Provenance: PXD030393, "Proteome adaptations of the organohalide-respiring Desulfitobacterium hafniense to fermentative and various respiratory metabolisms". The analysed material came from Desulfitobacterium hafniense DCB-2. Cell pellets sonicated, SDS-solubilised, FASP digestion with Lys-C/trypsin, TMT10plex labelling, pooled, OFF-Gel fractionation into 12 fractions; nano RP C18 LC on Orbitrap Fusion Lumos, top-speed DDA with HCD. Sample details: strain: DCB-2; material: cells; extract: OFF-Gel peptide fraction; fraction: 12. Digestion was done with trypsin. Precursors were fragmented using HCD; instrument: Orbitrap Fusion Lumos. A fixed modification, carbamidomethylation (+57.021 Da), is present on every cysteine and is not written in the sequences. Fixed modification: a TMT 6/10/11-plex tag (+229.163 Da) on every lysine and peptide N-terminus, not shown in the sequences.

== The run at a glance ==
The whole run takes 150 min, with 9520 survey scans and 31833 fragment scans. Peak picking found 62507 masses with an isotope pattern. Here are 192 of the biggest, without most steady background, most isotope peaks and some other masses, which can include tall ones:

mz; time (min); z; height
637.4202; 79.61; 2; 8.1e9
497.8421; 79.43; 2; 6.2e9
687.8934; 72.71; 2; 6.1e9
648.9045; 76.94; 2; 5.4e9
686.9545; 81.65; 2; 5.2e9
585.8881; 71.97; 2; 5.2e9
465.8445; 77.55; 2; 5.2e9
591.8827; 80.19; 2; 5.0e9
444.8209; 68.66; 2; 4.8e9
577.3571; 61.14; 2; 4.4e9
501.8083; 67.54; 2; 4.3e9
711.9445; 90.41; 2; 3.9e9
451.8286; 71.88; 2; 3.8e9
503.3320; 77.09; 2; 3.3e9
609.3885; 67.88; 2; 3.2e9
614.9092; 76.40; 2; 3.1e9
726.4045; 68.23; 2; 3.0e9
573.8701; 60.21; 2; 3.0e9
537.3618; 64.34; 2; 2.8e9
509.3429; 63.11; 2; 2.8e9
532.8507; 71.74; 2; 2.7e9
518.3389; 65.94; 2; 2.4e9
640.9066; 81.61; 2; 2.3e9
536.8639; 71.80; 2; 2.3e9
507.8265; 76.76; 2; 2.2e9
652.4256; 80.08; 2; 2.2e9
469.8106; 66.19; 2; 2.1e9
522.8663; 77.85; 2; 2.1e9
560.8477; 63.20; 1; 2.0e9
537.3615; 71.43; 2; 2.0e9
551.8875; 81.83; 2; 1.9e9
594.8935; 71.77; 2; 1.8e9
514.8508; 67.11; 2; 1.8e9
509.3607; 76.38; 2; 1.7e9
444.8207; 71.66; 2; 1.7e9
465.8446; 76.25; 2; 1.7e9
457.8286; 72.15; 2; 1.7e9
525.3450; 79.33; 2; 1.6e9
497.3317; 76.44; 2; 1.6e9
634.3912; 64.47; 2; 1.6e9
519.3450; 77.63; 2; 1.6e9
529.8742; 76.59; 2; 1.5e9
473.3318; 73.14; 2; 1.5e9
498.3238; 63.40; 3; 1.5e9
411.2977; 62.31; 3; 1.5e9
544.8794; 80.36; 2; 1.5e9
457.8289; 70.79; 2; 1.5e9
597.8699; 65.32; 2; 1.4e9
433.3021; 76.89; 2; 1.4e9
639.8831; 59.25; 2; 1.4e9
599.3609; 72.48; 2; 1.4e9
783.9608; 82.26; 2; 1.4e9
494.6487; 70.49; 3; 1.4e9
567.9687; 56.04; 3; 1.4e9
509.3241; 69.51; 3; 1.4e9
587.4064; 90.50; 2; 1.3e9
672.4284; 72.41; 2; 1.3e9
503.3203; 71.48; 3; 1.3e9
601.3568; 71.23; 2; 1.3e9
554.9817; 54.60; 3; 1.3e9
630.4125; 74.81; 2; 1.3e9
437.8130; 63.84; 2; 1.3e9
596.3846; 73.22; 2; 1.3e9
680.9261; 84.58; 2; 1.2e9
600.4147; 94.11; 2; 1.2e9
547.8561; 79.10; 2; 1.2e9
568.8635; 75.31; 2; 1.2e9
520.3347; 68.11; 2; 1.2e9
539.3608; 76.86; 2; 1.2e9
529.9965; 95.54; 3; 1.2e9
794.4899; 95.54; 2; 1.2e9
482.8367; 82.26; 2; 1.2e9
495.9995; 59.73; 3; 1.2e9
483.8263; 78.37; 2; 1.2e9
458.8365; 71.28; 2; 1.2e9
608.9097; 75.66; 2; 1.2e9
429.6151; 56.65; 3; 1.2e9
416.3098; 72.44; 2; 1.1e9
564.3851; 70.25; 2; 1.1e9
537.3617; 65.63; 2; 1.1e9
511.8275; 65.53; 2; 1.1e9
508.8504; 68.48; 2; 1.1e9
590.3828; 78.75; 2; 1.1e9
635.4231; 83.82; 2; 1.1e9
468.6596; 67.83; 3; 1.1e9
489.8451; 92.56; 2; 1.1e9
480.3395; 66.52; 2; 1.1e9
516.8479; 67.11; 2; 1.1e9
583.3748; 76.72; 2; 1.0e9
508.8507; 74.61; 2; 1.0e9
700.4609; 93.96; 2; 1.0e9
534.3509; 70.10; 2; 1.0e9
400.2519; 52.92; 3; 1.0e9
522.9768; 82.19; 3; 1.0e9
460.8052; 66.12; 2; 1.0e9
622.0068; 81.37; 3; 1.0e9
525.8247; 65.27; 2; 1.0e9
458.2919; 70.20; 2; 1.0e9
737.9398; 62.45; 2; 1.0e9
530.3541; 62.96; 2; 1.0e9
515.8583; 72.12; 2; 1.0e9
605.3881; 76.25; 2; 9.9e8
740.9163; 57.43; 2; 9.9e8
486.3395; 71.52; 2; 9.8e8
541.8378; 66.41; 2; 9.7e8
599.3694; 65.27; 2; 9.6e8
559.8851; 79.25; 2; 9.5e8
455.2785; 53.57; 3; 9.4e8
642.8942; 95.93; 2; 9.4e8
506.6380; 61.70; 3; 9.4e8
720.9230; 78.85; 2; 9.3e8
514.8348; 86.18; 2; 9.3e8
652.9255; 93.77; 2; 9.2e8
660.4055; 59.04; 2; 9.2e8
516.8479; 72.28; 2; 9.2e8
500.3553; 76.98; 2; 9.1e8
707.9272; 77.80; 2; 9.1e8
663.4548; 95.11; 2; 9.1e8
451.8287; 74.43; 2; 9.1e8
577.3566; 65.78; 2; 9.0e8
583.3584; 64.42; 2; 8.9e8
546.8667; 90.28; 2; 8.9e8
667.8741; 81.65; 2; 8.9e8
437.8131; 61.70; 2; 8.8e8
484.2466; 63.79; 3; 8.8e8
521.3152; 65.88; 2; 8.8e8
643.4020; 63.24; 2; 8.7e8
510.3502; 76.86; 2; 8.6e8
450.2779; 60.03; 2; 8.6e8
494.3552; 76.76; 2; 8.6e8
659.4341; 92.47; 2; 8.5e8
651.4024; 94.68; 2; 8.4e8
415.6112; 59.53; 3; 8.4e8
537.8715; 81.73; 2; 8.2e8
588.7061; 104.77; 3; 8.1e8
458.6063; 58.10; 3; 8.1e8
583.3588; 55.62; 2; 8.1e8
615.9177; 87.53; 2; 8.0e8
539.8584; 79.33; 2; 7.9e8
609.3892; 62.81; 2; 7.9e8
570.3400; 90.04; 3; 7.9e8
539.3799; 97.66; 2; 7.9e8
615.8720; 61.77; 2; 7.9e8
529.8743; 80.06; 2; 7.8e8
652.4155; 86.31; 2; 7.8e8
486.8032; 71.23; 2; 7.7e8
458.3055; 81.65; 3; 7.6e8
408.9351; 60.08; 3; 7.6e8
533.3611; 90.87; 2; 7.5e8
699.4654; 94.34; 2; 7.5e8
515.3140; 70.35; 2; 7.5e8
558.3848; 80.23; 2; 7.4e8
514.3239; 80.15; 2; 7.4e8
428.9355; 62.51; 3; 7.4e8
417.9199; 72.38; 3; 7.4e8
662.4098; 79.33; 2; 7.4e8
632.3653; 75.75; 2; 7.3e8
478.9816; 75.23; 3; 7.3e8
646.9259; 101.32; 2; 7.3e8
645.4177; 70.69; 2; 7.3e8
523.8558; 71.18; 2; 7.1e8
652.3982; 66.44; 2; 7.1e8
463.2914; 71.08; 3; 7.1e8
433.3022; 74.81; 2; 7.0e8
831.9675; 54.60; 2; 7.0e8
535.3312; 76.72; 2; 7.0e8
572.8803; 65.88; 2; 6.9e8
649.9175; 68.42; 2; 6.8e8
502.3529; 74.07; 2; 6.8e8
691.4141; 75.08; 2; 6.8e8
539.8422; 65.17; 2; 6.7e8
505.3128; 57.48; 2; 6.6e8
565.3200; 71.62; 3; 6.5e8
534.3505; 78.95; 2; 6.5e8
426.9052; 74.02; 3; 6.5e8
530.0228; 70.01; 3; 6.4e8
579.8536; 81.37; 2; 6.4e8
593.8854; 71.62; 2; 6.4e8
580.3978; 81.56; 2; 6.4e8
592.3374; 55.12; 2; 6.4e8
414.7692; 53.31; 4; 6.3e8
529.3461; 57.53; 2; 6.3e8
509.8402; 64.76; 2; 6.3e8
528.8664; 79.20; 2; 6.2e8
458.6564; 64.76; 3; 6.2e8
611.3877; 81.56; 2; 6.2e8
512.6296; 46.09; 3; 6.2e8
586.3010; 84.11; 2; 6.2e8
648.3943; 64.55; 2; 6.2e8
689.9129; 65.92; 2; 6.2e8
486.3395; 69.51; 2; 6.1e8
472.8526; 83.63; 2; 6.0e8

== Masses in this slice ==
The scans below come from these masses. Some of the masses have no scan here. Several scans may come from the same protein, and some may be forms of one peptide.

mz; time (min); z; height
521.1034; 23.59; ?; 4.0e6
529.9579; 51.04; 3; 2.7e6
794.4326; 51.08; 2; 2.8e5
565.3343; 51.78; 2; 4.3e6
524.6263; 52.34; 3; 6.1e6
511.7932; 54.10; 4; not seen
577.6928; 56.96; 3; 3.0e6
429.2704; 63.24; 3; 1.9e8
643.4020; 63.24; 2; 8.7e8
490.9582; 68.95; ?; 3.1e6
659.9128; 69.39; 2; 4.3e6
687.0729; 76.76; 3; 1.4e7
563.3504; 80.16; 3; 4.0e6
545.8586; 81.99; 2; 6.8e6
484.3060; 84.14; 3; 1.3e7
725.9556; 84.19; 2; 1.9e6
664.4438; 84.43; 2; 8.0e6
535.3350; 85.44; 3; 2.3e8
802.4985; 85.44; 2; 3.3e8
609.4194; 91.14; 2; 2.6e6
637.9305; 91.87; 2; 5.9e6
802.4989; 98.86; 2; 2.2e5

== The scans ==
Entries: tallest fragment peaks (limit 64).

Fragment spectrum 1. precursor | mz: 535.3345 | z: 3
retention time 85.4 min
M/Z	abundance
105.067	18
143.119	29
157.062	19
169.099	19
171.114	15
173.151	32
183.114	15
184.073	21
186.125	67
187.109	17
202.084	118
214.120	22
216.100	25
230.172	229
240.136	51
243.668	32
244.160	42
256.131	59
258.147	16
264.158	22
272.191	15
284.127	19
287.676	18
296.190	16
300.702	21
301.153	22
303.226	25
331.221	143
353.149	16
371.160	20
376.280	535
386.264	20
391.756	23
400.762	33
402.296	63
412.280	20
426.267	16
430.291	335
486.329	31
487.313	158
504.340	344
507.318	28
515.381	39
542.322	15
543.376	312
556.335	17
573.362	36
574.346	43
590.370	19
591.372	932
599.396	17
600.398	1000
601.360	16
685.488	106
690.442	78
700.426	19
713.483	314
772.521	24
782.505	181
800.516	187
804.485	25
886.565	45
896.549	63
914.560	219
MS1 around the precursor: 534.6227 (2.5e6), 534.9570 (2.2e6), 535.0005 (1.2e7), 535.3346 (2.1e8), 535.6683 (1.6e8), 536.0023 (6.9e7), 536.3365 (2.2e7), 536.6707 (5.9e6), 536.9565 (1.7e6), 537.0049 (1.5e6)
Suggested sequence: TVLGLSNVSQK
Confidence in the match: firm
Protein: Dihydropteroate synthase DHPS (Dhaf_2792, B8FX97)
Peak annotations:
600.398: b4
591.372: y3
376.280: y1
504.340: y2
430.291: b2
713.483: b5
543.376: b3
230.172: whole tag
914.560: b7
800.516: b6
782.505: b6-H2O
487.313: y2-NH3
331.221: b1
202.084: int SN
685.488: a5
690.442: y4
186.125: int NV-CO
402.296: a2
896.549: b7-H2O
240.136: int GLS-H2O
886.565: a7
574.346: y3-NH3
244.160: y2-NH3++
515.381: a3
573.362: y3-H2O
486.329: y2-H2O
143.119: int LG-CO
216.100: int SQ
804.485: y5
303.226: a1
772.521: a6
214.120: int NV
301.153: int SNV
184.073: int SN-H2O
412.280: b2-H2O
169.099: int VS-H2O
287.676: y3-NH3++
187.109: int VS
258.147: int GLS
296.190: y3++
171.114: int LG

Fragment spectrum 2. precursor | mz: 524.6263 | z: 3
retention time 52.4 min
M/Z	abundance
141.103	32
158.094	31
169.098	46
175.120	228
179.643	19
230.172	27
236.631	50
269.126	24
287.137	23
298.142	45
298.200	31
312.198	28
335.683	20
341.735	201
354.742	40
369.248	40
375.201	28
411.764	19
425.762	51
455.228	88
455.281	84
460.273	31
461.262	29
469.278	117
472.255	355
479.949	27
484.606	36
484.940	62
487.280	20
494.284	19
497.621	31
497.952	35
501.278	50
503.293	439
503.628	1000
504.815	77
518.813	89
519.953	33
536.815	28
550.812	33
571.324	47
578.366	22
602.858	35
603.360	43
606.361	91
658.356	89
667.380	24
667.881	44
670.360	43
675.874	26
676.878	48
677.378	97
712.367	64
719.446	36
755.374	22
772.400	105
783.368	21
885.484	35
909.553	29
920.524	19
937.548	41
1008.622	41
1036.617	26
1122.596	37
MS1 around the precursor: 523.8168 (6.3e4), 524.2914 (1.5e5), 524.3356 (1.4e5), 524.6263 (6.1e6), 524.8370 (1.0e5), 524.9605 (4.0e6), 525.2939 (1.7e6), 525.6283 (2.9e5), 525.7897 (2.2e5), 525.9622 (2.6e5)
Suggested sequence: RPGM(+15.99)INSVPAER
Confidence in the match: firm
Protein: Dihydropteroate synthase DHPS (Dhaf_2792, B8FX97)
Peak annotations:
503.293: prec-CH4SO+++
472.255: y4
175.120: y1
772.400: y7
658.356: y6
455.228: y4-NH3
236.631: y4++
501.278: b7++
571.324: y5
298.142: int PAE
670.360: b4-NH3
937.548: b7-CH4SO
1122.596: y11-CH4SO
885.484: y8
550.812: b8++
158.094: y1-NH3
375.201: y3
230.172: whole tag
1036.617: b8-CH4SO
287.137: y2-NH3
755.374: y7-NH3
335.683: b4-NH3++

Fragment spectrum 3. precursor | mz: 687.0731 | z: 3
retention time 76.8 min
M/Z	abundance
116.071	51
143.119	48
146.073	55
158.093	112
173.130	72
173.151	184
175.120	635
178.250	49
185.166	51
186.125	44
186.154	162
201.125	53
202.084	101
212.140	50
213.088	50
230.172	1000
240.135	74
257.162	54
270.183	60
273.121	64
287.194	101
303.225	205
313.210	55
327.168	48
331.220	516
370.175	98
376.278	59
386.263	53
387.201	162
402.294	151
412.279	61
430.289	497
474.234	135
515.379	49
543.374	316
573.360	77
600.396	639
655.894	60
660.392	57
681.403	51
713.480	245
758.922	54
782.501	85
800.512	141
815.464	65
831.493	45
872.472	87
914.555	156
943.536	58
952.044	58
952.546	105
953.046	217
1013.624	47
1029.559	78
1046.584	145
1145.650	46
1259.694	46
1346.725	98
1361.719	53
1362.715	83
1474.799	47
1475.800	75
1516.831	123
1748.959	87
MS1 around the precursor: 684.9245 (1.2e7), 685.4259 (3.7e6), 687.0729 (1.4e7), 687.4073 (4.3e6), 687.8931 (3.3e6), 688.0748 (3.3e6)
Compared with scan 1, the neutral mass is about 455.22 Da heavier. Shared peaks include scan 1's b1, b2, b3, b4, b5, b6 and b7. Shifted by that mass: scan 1's y1 to 831.493 (y5 here), y3 to 1046.584 (y7 here), y4 to 1145.650 (y8 here), y5 to 1259.694 (y9 here).
Suggested sequence: TVLGLSNVSQKSPDR
Confidence in the match: firm
Protein: Dihydropteroate synthase DHPS (Dhaf_2792, B8FX97)
Peak annotations:
230.172: whole tag
600.396: b4
175.120: y1
331.220: b1
430.289: b2
543.374: b3
713.480: b5
303.225: a1
387.201: y3
914.555: b7
402.294: a2
1046.584: y7
800.512: b6
474.234: y4
1516.831: y12
158.093: y1-NH3
202.084: int SN
370.175: y3-NH3
1346.725: y10
782.501: b6-H2O
1029.559: y7-NH3
573.360: int SQK
173.130: int LS-CO
815.464: y13++
273.121: y2-NH3
412.279: b2-H2O
270.183: int VLG
660.392: int SQKS
758.922: y12++
201.125: int LS
681.403: prec-NH3+++
213.088: int PD
515.379: a3
1013.624: b8
1259.694: y9
1145.650: y8
831.493: y5

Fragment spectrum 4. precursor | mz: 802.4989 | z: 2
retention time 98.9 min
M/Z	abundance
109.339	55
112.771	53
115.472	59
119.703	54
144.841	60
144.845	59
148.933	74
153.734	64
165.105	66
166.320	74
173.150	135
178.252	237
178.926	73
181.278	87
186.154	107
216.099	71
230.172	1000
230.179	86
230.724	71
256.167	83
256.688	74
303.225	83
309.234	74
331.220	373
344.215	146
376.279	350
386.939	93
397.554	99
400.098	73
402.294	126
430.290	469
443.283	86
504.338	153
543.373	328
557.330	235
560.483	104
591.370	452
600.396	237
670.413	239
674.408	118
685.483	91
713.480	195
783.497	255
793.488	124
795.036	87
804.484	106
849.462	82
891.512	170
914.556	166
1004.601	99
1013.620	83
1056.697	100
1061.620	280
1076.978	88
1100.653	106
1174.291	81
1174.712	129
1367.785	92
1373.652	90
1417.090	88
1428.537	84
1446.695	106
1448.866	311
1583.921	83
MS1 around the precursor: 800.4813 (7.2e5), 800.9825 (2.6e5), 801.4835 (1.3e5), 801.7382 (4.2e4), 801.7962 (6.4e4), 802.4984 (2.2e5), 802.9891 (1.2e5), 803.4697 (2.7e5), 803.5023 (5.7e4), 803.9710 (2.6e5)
Same neutral mass as scan 1, in a different charge state, but 13 min later. Shared peaks include that scan's b3, b4, b5, b7, y1, y2, y3 and y5.
Suggested sequence: TVLGLSNVSQK
Confidence in the match: firm
Protein: Dihydropteroate synthase DHPS (Dhaf_2792, B8FX97)
Peak annotations:
230.172: whole tag
430.290: b2
591.370: y3
331.220: b1
376.279: y1
543.373: b3
1061.620: y8
600.396: b4
713.480: b5
891.512: y6
914.556: b7
504.338: y2
1174.712: y9
402.294: a2
793.488: prec-H2O++
804.484: y5
1100.653: b9
1004.601: y7
685.483: a5
303.225: a1
1013.620: b8
216.099: int SQ

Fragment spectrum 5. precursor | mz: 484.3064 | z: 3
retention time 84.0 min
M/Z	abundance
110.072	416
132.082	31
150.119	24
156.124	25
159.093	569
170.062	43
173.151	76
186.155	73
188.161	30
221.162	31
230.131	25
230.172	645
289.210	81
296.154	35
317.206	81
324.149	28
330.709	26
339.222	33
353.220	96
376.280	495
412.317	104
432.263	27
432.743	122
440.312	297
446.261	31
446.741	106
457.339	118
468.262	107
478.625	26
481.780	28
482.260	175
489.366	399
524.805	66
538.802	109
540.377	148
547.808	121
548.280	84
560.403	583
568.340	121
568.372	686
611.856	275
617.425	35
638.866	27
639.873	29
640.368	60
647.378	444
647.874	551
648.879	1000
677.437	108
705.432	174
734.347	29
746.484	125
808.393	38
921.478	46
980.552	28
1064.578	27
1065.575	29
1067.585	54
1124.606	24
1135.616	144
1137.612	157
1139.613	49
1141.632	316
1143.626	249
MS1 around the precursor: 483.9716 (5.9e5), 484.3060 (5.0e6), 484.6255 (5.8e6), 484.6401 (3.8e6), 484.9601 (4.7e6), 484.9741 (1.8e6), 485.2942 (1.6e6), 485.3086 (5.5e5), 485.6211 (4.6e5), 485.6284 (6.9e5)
Suggested sequence: PLQHWALK
Confidence in the match: firm
Protein: Dihydropteroate synthase DHPS (Dhaf_2792, B8FX97)
Peak annotations:
568.372: b3
230.172: whole tag
560.403: y3
159.093: W immonium
376.280: y1
110.072: H immonium
489.366: y2
440.312: b2
705.432: b4
540.377: a3
746.484: y4
677.437: a4
412.317: a2
353.220: b4++
296.154: int HW-CO
446.261: b5++
324.149: int HW
481.780: b6++

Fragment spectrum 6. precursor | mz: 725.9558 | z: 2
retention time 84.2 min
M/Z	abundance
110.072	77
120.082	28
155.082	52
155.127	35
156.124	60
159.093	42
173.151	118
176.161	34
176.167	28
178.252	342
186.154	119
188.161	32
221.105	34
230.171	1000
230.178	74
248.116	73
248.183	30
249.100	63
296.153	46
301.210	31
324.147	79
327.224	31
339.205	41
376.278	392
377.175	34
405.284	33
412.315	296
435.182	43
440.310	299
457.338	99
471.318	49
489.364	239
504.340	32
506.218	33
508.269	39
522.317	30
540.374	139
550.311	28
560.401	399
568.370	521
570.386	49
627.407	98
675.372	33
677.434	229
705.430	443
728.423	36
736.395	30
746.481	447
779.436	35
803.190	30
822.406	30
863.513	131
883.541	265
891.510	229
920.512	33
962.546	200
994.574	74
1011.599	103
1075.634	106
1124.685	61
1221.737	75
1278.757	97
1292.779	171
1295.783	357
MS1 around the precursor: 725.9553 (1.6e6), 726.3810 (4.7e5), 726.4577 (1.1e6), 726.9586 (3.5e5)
Same neutral mass as scan 5, at another charge and at about the same time. The peaks in common include that scan's b2, b3, b4, y1, y2, y3 and y4.
Suggested sequence: PLQHWALK
Confidence in the match: firm
Protein: Dihydropteroate synthase DHPS (Dhaf_2792, B8FX97)
Peak annotations:
230.171: whole tag
568.370: b3
746.481: y4
705.430: b4
560.401: y3
376.278: y1
440.310: b2
412.315: a2
883.541: y5
489.364: y2
677.434: a4
891.510: b5
962.546: b6
540.374: a3
863.513: a5
1075.634: b7
1011.599: y6
324.147: int HW
110.072: H immonium
994.574: y6-NH3
1124.685: y7
296.153: int HW-CO
159.093: W immonium
508.269: int HWAL
327.224: b1

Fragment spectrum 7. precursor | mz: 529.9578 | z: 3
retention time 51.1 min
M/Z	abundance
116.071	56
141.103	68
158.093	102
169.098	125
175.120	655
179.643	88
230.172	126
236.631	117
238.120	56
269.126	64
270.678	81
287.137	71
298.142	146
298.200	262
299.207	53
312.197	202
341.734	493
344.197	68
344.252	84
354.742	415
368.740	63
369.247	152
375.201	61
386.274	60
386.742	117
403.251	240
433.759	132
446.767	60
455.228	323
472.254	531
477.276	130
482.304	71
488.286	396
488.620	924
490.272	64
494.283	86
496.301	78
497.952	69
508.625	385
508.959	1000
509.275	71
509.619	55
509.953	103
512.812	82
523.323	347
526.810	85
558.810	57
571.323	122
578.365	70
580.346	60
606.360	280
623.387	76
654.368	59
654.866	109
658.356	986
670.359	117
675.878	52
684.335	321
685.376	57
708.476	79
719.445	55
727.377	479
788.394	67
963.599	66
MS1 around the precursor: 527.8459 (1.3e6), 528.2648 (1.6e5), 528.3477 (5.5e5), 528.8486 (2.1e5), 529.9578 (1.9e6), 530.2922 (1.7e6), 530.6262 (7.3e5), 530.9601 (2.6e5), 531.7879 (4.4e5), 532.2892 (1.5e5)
Relative to scan 2, this peptide measures about 15.99 Da heavier. Shared peaks include scan 2's y1, y3, y4, y4++, y5 and y6. Shifted by that mass, divided by the ion's charge: scan 2's b7++ to 509.275, b8++ to 558.810.
Suggested sequence: RPGM(+31.99)INSVPAER
Confidence in the match: good
Protein: Dihydropteroate synthase DHPS (Dhaf_2792, B8FX97)
Peak annotations:
658.356: y6
175.120: y1
472.254: y4
523.323: b3-NH3
455.228: y4-NH3
298.142: int PAE
230.172: whole tag
571.323: y5
236.631: y4++
158.093: y1-NH3
270.678: b3++
509.275: b7++
287.137: y2-NH3
375.201: y3
386.274: b1
558.810: b8++
685.376: b4-H2O

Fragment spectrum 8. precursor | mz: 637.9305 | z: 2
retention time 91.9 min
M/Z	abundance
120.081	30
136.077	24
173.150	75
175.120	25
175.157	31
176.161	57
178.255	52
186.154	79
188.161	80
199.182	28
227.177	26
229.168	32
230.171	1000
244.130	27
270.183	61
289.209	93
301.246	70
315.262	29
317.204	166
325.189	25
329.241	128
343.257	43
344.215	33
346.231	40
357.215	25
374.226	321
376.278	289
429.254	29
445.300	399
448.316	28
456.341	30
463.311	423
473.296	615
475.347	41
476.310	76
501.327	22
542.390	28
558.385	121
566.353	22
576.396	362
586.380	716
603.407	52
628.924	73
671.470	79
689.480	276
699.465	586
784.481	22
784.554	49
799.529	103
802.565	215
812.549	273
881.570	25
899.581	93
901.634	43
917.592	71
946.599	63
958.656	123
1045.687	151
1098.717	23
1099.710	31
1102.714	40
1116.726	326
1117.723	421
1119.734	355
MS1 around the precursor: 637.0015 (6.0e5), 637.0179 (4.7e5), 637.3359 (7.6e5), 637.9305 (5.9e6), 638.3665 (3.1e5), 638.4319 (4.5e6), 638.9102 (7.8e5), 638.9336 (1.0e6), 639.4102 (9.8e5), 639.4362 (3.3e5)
Suggested sequence: SGVLLLSK
Confidence in the match: firm
Protein: Uncharacterized protein (Dhaf_0628, B8FV48)
Peak annotations:
230.171: whole tag
586.380: b4
473.296: b3
699.465: b5
463.311: y2
445.300: a3
576.396: y3
374.226: b2
376.278: y1
689.480: y4
812.549: b6
802.565: y5
317.204: b1
958.656: y7
558.385: y3-H2O
899.581: b7
289.209: a1
671.470: y4-H2O
628.924: prec-H2O++
270.183: int GVL
784.554: y5-H2O
901.634: y6
346.231: a2
199.182: int LL-CO
227.177: int LL
881.570: b7-H2O

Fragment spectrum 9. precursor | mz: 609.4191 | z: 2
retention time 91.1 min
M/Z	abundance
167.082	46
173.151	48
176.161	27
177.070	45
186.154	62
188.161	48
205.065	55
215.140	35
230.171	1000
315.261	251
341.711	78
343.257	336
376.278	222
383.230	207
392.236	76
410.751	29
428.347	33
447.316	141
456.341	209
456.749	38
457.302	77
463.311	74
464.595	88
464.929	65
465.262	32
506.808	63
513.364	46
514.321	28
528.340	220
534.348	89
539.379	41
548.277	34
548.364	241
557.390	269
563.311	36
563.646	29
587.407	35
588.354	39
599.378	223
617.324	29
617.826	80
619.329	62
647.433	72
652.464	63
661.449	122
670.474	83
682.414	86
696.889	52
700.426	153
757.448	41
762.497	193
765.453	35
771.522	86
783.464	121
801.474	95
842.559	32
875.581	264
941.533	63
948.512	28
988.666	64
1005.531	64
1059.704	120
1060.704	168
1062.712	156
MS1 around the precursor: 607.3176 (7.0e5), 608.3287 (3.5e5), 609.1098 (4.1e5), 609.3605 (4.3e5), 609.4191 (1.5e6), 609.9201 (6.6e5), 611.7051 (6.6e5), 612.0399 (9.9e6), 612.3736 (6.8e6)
Suggested sequence: ILTITAK
Confidence in the match: firm
Protein: Uncharacterized protein (Dhaf_0628, B8FV48)
Peak annotations:
230.171: whole tag
343.257: b1
557.390: b3
875.581: y6
315.261: a1
548.364: y3
376.278: y1
456.341: b2
762.497: y5
447.316: y2
661.449: y4
771.522: b5
670.474: b4
652.464: b4-H2O
539.379: b3-H2O
428.347: a2
842.559: b6

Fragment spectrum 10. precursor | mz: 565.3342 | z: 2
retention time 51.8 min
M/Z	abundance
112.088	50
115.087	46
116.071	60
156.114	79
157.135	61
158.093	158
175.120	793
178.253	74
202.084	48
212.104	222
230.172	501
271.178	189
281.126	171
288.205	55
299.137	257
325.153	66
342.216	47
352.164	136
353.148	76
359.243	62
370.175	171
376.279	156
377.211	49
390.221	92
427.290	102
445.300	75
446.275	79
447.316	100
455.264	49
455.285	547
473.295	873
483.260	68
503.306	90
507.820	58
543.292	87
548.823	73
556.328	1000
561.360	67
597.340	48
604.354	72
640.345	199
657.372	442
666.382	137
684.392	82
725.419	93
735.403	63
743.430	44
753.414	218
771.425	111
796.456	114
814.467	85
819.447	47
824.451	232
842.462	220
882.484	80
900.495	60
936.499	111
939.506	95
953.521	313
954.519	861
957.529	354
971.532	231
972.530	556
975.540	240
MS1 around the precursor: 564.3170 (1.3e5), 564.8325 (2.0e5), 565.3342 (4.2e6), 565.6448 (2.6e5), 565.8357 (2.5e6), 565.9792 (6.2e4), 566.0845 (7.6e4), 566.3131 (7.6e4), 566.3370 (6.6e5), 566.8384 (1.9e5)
Suggested sequence: AQEVNALR
Confidence in the match: tentative
Protein: ABC transporter related (Dhaf_1961, B8FR86), if the peptide is right
Peak annotations:
556.328: prec-H2O++
175.120: y1
230.172: whole tag
824.451: b6-H2O
842.462: b6
753.414: b5-H2O
271.178: y2-NH3
158.093: y1-NH3
771.425: b5
814.467: a6
359.243: y3
288.205: y2
112.088: R-NH3 immonium
342.216: y3-NH3
743.430: a5

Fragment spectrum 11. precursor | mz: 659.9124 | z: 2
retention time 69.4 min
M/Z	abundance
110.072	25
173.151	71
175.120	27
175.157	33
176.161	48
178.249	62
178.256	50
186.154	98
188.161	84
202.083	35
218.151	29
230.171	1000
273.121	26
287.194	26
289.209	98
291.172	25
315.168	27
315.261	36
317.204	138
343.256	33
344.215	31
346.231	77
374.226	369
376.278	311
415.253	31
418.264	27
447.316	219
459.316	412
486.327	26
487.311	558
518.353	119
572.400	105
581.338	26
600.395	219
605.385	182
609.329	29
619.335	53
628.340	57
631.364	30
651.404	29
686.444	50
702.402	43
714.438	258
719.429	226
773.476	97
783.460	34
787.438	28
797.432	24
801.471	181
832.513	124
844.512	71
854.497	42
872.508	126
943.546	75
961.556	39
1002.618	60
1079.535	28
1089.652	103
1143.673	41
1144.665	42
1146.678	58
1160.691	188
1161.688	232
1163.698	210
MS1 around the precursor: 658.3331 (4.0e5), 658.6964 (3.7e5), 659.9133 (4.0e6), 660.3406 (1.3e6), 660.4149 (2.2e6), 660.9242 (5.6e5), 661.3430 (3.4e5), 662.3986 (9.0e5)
Suggested sequence: SGLINSAAK
Confidence in the match: firm
Protein: Uncharacterized protein (Dhaf_0628, B8FV48)
Peak annotations:
230.171: whole tag
487.311: b3
459.316: a3
374.226: b2
376.278: y1
714.438: b5
719.429: y5
600.395: b4
447.316: y2
605.385: y4
801.471: b6
317.204: b1
872.508: b7
832.513: y6
518.353: y3
572.400: a4
289.209: a1
773.476: a6
346.231: a2
943.546: b8
844.512: a7
1002.618: y8
686.444: a5
702.402: y5-NH3
854.497: b7-H2O
202.083: int NS
783.460: b6-H2O
651.404: prec-NH3++
315.168: int INS
273.121: int NSA

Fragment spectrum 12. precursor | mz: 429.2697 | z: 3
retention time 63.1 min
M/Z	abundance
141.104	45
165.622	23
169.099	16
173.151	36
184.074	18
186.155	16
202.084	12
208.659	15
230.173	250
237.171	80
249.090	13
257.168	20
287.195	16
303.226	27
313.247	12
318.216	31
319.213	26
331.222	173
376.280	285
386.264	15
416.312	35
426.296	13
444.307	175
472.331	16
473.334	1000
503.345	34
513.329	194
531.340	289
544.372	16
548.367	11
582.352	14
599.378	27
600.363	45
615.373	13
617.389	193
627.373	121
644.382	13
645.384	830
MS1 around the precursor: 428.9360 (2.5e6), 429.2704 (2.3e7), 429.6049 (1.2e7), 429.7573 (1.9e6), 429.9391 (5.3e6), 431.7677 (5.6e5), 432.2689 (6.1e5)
Suggested sequence: TLSNPAPK
Confidence in the match: firm
Protein: Dihydropteroate synthase DHPS (Dhaf_2792, B8FX97)
Peak annotations:
473.334: y2
645.384: b4
531.340: b3
376.280: y1
230.173: whole tag
513.329: b3-H2O
617.389: a4
444.307: b2
331.222: b1
627.373: b4-H2O
237.171: y2++
141.104: int PA-CO
416.312: a2
503.345: a3
303.226: a1
184.074: int SN-H2O
544.372: y3
169.099: int PA
426.296: b2-H2O
202.084: int SN

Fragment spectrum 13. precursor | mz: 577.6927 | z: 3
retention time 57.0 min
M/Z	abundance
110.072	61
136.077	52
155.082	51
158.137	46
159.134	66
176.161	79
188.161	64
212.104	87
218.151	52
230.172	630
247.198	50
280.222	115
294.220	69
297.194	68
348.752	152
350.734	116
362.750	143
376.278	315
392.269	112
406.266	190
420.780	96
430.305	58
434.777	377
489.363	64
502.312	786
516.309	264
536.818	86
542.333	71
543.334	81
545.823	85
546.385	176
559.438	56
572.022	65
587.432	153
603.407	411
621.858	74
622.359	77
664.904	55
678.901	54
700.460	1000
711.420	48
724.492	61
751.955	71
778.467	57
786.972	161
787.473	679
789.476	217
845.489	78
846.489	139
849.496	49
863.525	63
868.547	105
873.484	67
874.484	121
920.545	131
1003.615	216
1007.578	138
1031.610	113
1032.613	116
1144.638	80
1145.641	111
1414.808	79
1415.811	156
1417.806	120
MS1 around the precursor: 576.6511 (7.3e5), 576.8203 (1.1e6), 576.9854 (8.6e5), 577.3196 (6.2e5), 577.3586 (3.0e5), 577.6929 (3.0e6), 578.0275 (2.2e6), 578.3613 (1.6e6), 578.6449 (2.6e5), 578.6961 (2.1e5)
Suggested sequence: KHFEIGAGGK
Confidence in the match: good
Protein: Nitroreductase (Dhaf_2131, B8FS29)
Peak annotations:
230.172: whole tag
376.278: y1
587.432: b1
362.750: b2++
1007.578: y8
1145.641: y9 isotope
1144.638: y9
294.220: b1++
572.022: prec-NH3+++
724.492: b2
110.072: H immonium
559.438: a1

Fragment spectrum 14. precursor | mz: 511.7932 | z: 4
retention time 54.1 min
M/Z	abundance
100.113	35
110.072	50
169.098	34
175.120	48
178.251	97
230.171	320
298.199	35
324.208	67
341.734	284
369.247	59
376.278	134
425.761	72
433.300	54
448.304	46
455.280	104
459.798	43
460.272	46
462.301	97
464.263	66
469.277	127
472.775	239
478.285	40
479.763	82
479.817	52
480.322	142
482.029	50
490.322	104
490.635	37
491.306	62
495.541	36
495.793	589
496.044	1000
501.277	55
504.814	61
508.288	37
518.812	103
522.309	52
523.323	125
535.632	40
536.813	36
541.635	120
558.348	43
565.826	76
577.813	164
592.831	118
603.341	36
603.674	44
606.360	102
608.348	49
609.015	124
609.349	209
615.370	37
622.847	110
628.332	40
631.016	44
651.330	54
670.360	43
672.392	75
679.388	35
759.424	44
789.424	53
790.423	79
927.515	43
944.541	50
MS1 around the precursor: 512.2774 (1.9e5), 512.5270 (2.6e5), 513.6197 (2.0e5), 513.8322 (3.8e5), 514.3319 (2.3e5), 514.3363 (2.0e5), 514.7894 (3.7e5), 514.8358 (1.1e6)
Compared with scan 2, this peptide measures about 472.29 Da heavier. Recurring here: that scan's b7++. Moved by the same mass, divided by the ion's charge: that scan's y4 to 944.541 (y6 here), y4++ to 472.775 (y6++ here).
Suggested sequence: RPGM(+15.99)INSVPAERDK
Confidence in the match: firm
Protein: Dihydropteroate synthase DHPS (Dhaf_2792, B8FX97)
Peak annotations:
496.044: prec-CH4SO++++ isotope
495.793: prec-CH4SO++++
230.171: whole tag
472.775: y6++
376.278: y1
523.323: b3-NH3
622.847: y9++
565.826: y8++
324.208: y3++
464.263: y6-NH3++
491.306: y2
501.277: b7++
522.309: y7++
944.541: y6
759.424: y4-NH3
670.360: b4-NH3
927.515: y6-NH3
679.388: y10++

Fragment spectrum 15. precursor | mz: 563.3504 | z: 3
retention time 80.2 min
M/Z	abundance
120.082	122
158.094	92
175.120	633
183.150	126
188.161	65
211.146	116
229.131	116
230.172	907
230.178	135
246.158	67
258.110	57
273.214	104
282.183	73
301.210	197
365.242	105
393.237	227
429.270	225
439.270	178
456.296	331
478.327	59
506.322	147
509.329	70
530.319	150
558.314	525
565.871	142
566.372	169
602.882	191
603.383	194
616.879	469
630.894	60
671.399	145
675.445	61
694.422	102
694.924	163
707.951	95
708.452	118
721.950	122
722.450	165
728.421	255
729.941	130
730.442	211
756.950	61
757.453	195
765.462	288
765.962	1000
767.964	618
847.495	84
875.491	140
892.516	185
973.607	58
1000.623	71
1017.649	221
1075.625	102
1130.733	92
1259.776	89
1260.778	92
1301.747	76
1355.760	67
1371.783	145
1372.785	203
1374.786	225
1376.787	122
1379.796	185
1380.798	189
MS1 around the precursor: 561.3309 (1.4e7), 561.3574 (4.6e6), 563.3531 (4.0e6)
Suggested sequence: AQELGFKPLAR
Confidence in the match: firm
Protein: Acetyl-CoA acetyltransferase (Dhaf_3545, B8FQA2)
Peak annotations:
230.172: whole tag
175.120: y1
558.314: b3
616.879: b7++
456.296: y4
728.421: b5
429.270: b2
1017.649: y7
301.210: b1
439.270: y4-NH3
566.372: y8++ isotope
722.450: b9++ isotope
694.924: y10++ isotope
530.319: a3
671.399: b4
565.871: y8++
875.491: b6
183.150: int PL-CO
120.082: F immonium
721.950: b9++
211.146: int PL
229.131: y2-NH3
273.214: a1
694.422: y10++
158.094: y1-NH3
1260.778: y9 isotope
1130.733: y8
1259.776: y9
847.495: a6
282.183: int PLA
1000.623: y7-NH3
509.329: y7++
246.158: y2
675.445: int LGFK
258.110: int QE

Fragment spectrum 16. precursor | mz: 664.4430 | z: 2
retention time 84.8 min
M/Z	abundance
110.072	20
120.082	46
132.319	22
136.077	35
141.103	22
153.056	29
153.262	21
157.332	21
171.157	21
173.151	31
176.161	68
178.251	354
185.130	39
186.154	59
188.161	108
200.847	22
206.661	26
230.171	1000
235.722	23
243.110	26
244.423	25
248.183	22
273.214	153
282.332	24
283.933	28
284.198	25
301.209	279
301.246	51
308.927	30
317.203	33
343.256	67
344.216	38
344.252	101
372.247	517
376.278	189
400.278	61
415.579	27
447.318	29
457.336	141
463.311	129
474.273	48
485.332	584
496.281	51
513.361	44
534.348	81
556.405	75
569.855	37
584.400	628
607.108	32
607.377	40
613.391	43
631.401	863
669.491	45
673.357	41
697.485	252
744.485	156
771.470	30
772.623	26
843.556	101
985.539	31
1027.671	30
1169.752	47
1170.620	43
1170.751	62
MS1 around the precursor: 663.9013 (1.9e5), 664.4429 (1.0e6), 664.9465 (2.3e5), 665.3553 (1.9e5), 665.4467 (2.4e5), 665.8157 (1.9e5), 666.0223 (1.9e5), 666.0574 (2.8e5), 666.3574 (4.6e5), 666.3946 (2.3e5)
Suggested sequence: AVLALPSAK
Confidence in the match: fair
Peak annotations:
230.171: whole tag
631.401: y4
584.400: b4
301.209: b1
697.485: b5
376.278: y1
744.485: y5
273.214: a1
534.348: y3
556.405: a4
400.278: b2
669.491: a5
513.361: b3
613.391: y4-H2O
1027.671: y8
447.318: y2
284.198: int VLA

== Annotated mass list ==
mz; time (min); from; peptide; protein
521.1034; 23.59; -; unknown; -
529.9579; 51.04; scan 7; RPGM(+31.99)INSVPAER; Dihydropteroate synthase DHPS (B8FX97)
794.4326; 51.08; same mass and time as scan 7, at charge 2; RPGM(+31.99)INSVPAER; Dihydropteroate synthase DHPS (B8FX97)
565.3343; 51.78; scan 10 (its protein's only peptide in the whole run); AQEVNALR (uncertain); ABC transporter related (B8FR86), if the peptide is right (rests on one peptide)
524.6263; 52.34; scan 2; RPGM(+15.99)INSVPAER; Dihydropteroate synthase DHPS (B8FX97)
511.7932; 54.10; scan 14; RPGM(+15.99)INSVPAERDK; Dihydropteroate synthase DHPS (B8FX97)
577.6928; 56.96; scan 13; KHFEIGAGGK; Nitroreductase (B8FS29)
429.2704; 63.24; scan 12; TLSNPAPK; Dihydropteroate synthase DHPS (B8FX97)
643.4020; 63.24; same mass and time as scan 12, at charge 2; TLSNPAPK; Dihydropteroate synthase DHPS (B8FX97)
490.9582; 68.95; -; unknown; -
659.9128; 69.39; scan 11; SGLINSAAK; Uncharacterized protein (B8FV48)
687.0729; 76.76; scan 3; TVLGLSNVSQKSPDR; Dihydropteroate synthase DHPS (B8FX97)
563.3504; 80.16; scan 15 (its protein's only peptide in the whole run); AQELGFKPLAR; Acetyl-CoA acetyltransferase (B8FQA2) (rests on one peptide)
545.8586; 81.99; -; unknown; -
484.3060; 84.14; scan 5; PLQHWALK; Dihydropteroate synthase DHPS (B8FX97)
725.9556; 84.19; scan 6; PLQHWALK; Dihydropteroate synthase DHPS (B8FX97)
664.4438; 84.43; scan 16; AVLALPSAK (uncertain); -
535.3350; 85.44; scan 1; TVLGLSNVSQK; Dihydropteroate synthase DHPS (B8FX97)
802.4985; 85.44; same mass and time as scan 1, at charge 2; TVLGLSNVSQK; Dihydropteroate synthase DHPS (B8FX97)
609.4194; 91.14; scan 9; ILTITAK; Uncharacterized protein (B8FV48)
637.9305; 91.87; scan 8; SGVLLLSK; Uncharacterized protein (B8FV48)
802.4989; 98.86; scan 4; TVLGLSNVSQK; Dihydropteroate synthase DHPS (B8FX97)

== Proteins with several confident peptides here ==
- Scans 1, 2, 3, 4, 5, 6, 7, 12 and 14: 6 peptides of Dihydropteroate synthase DHPS (Dhaf_2792, B8FX97). These scans cover residues 26-33, 93-106 and 187-209 of its 264 residues.
- Scans 8, 9 and 11: 3 peptides of Uncharacterized protein (Dhaf_0628, B8FV48). These scans cover residues 249-255, 381-388 and 463-471 of its 479 residues.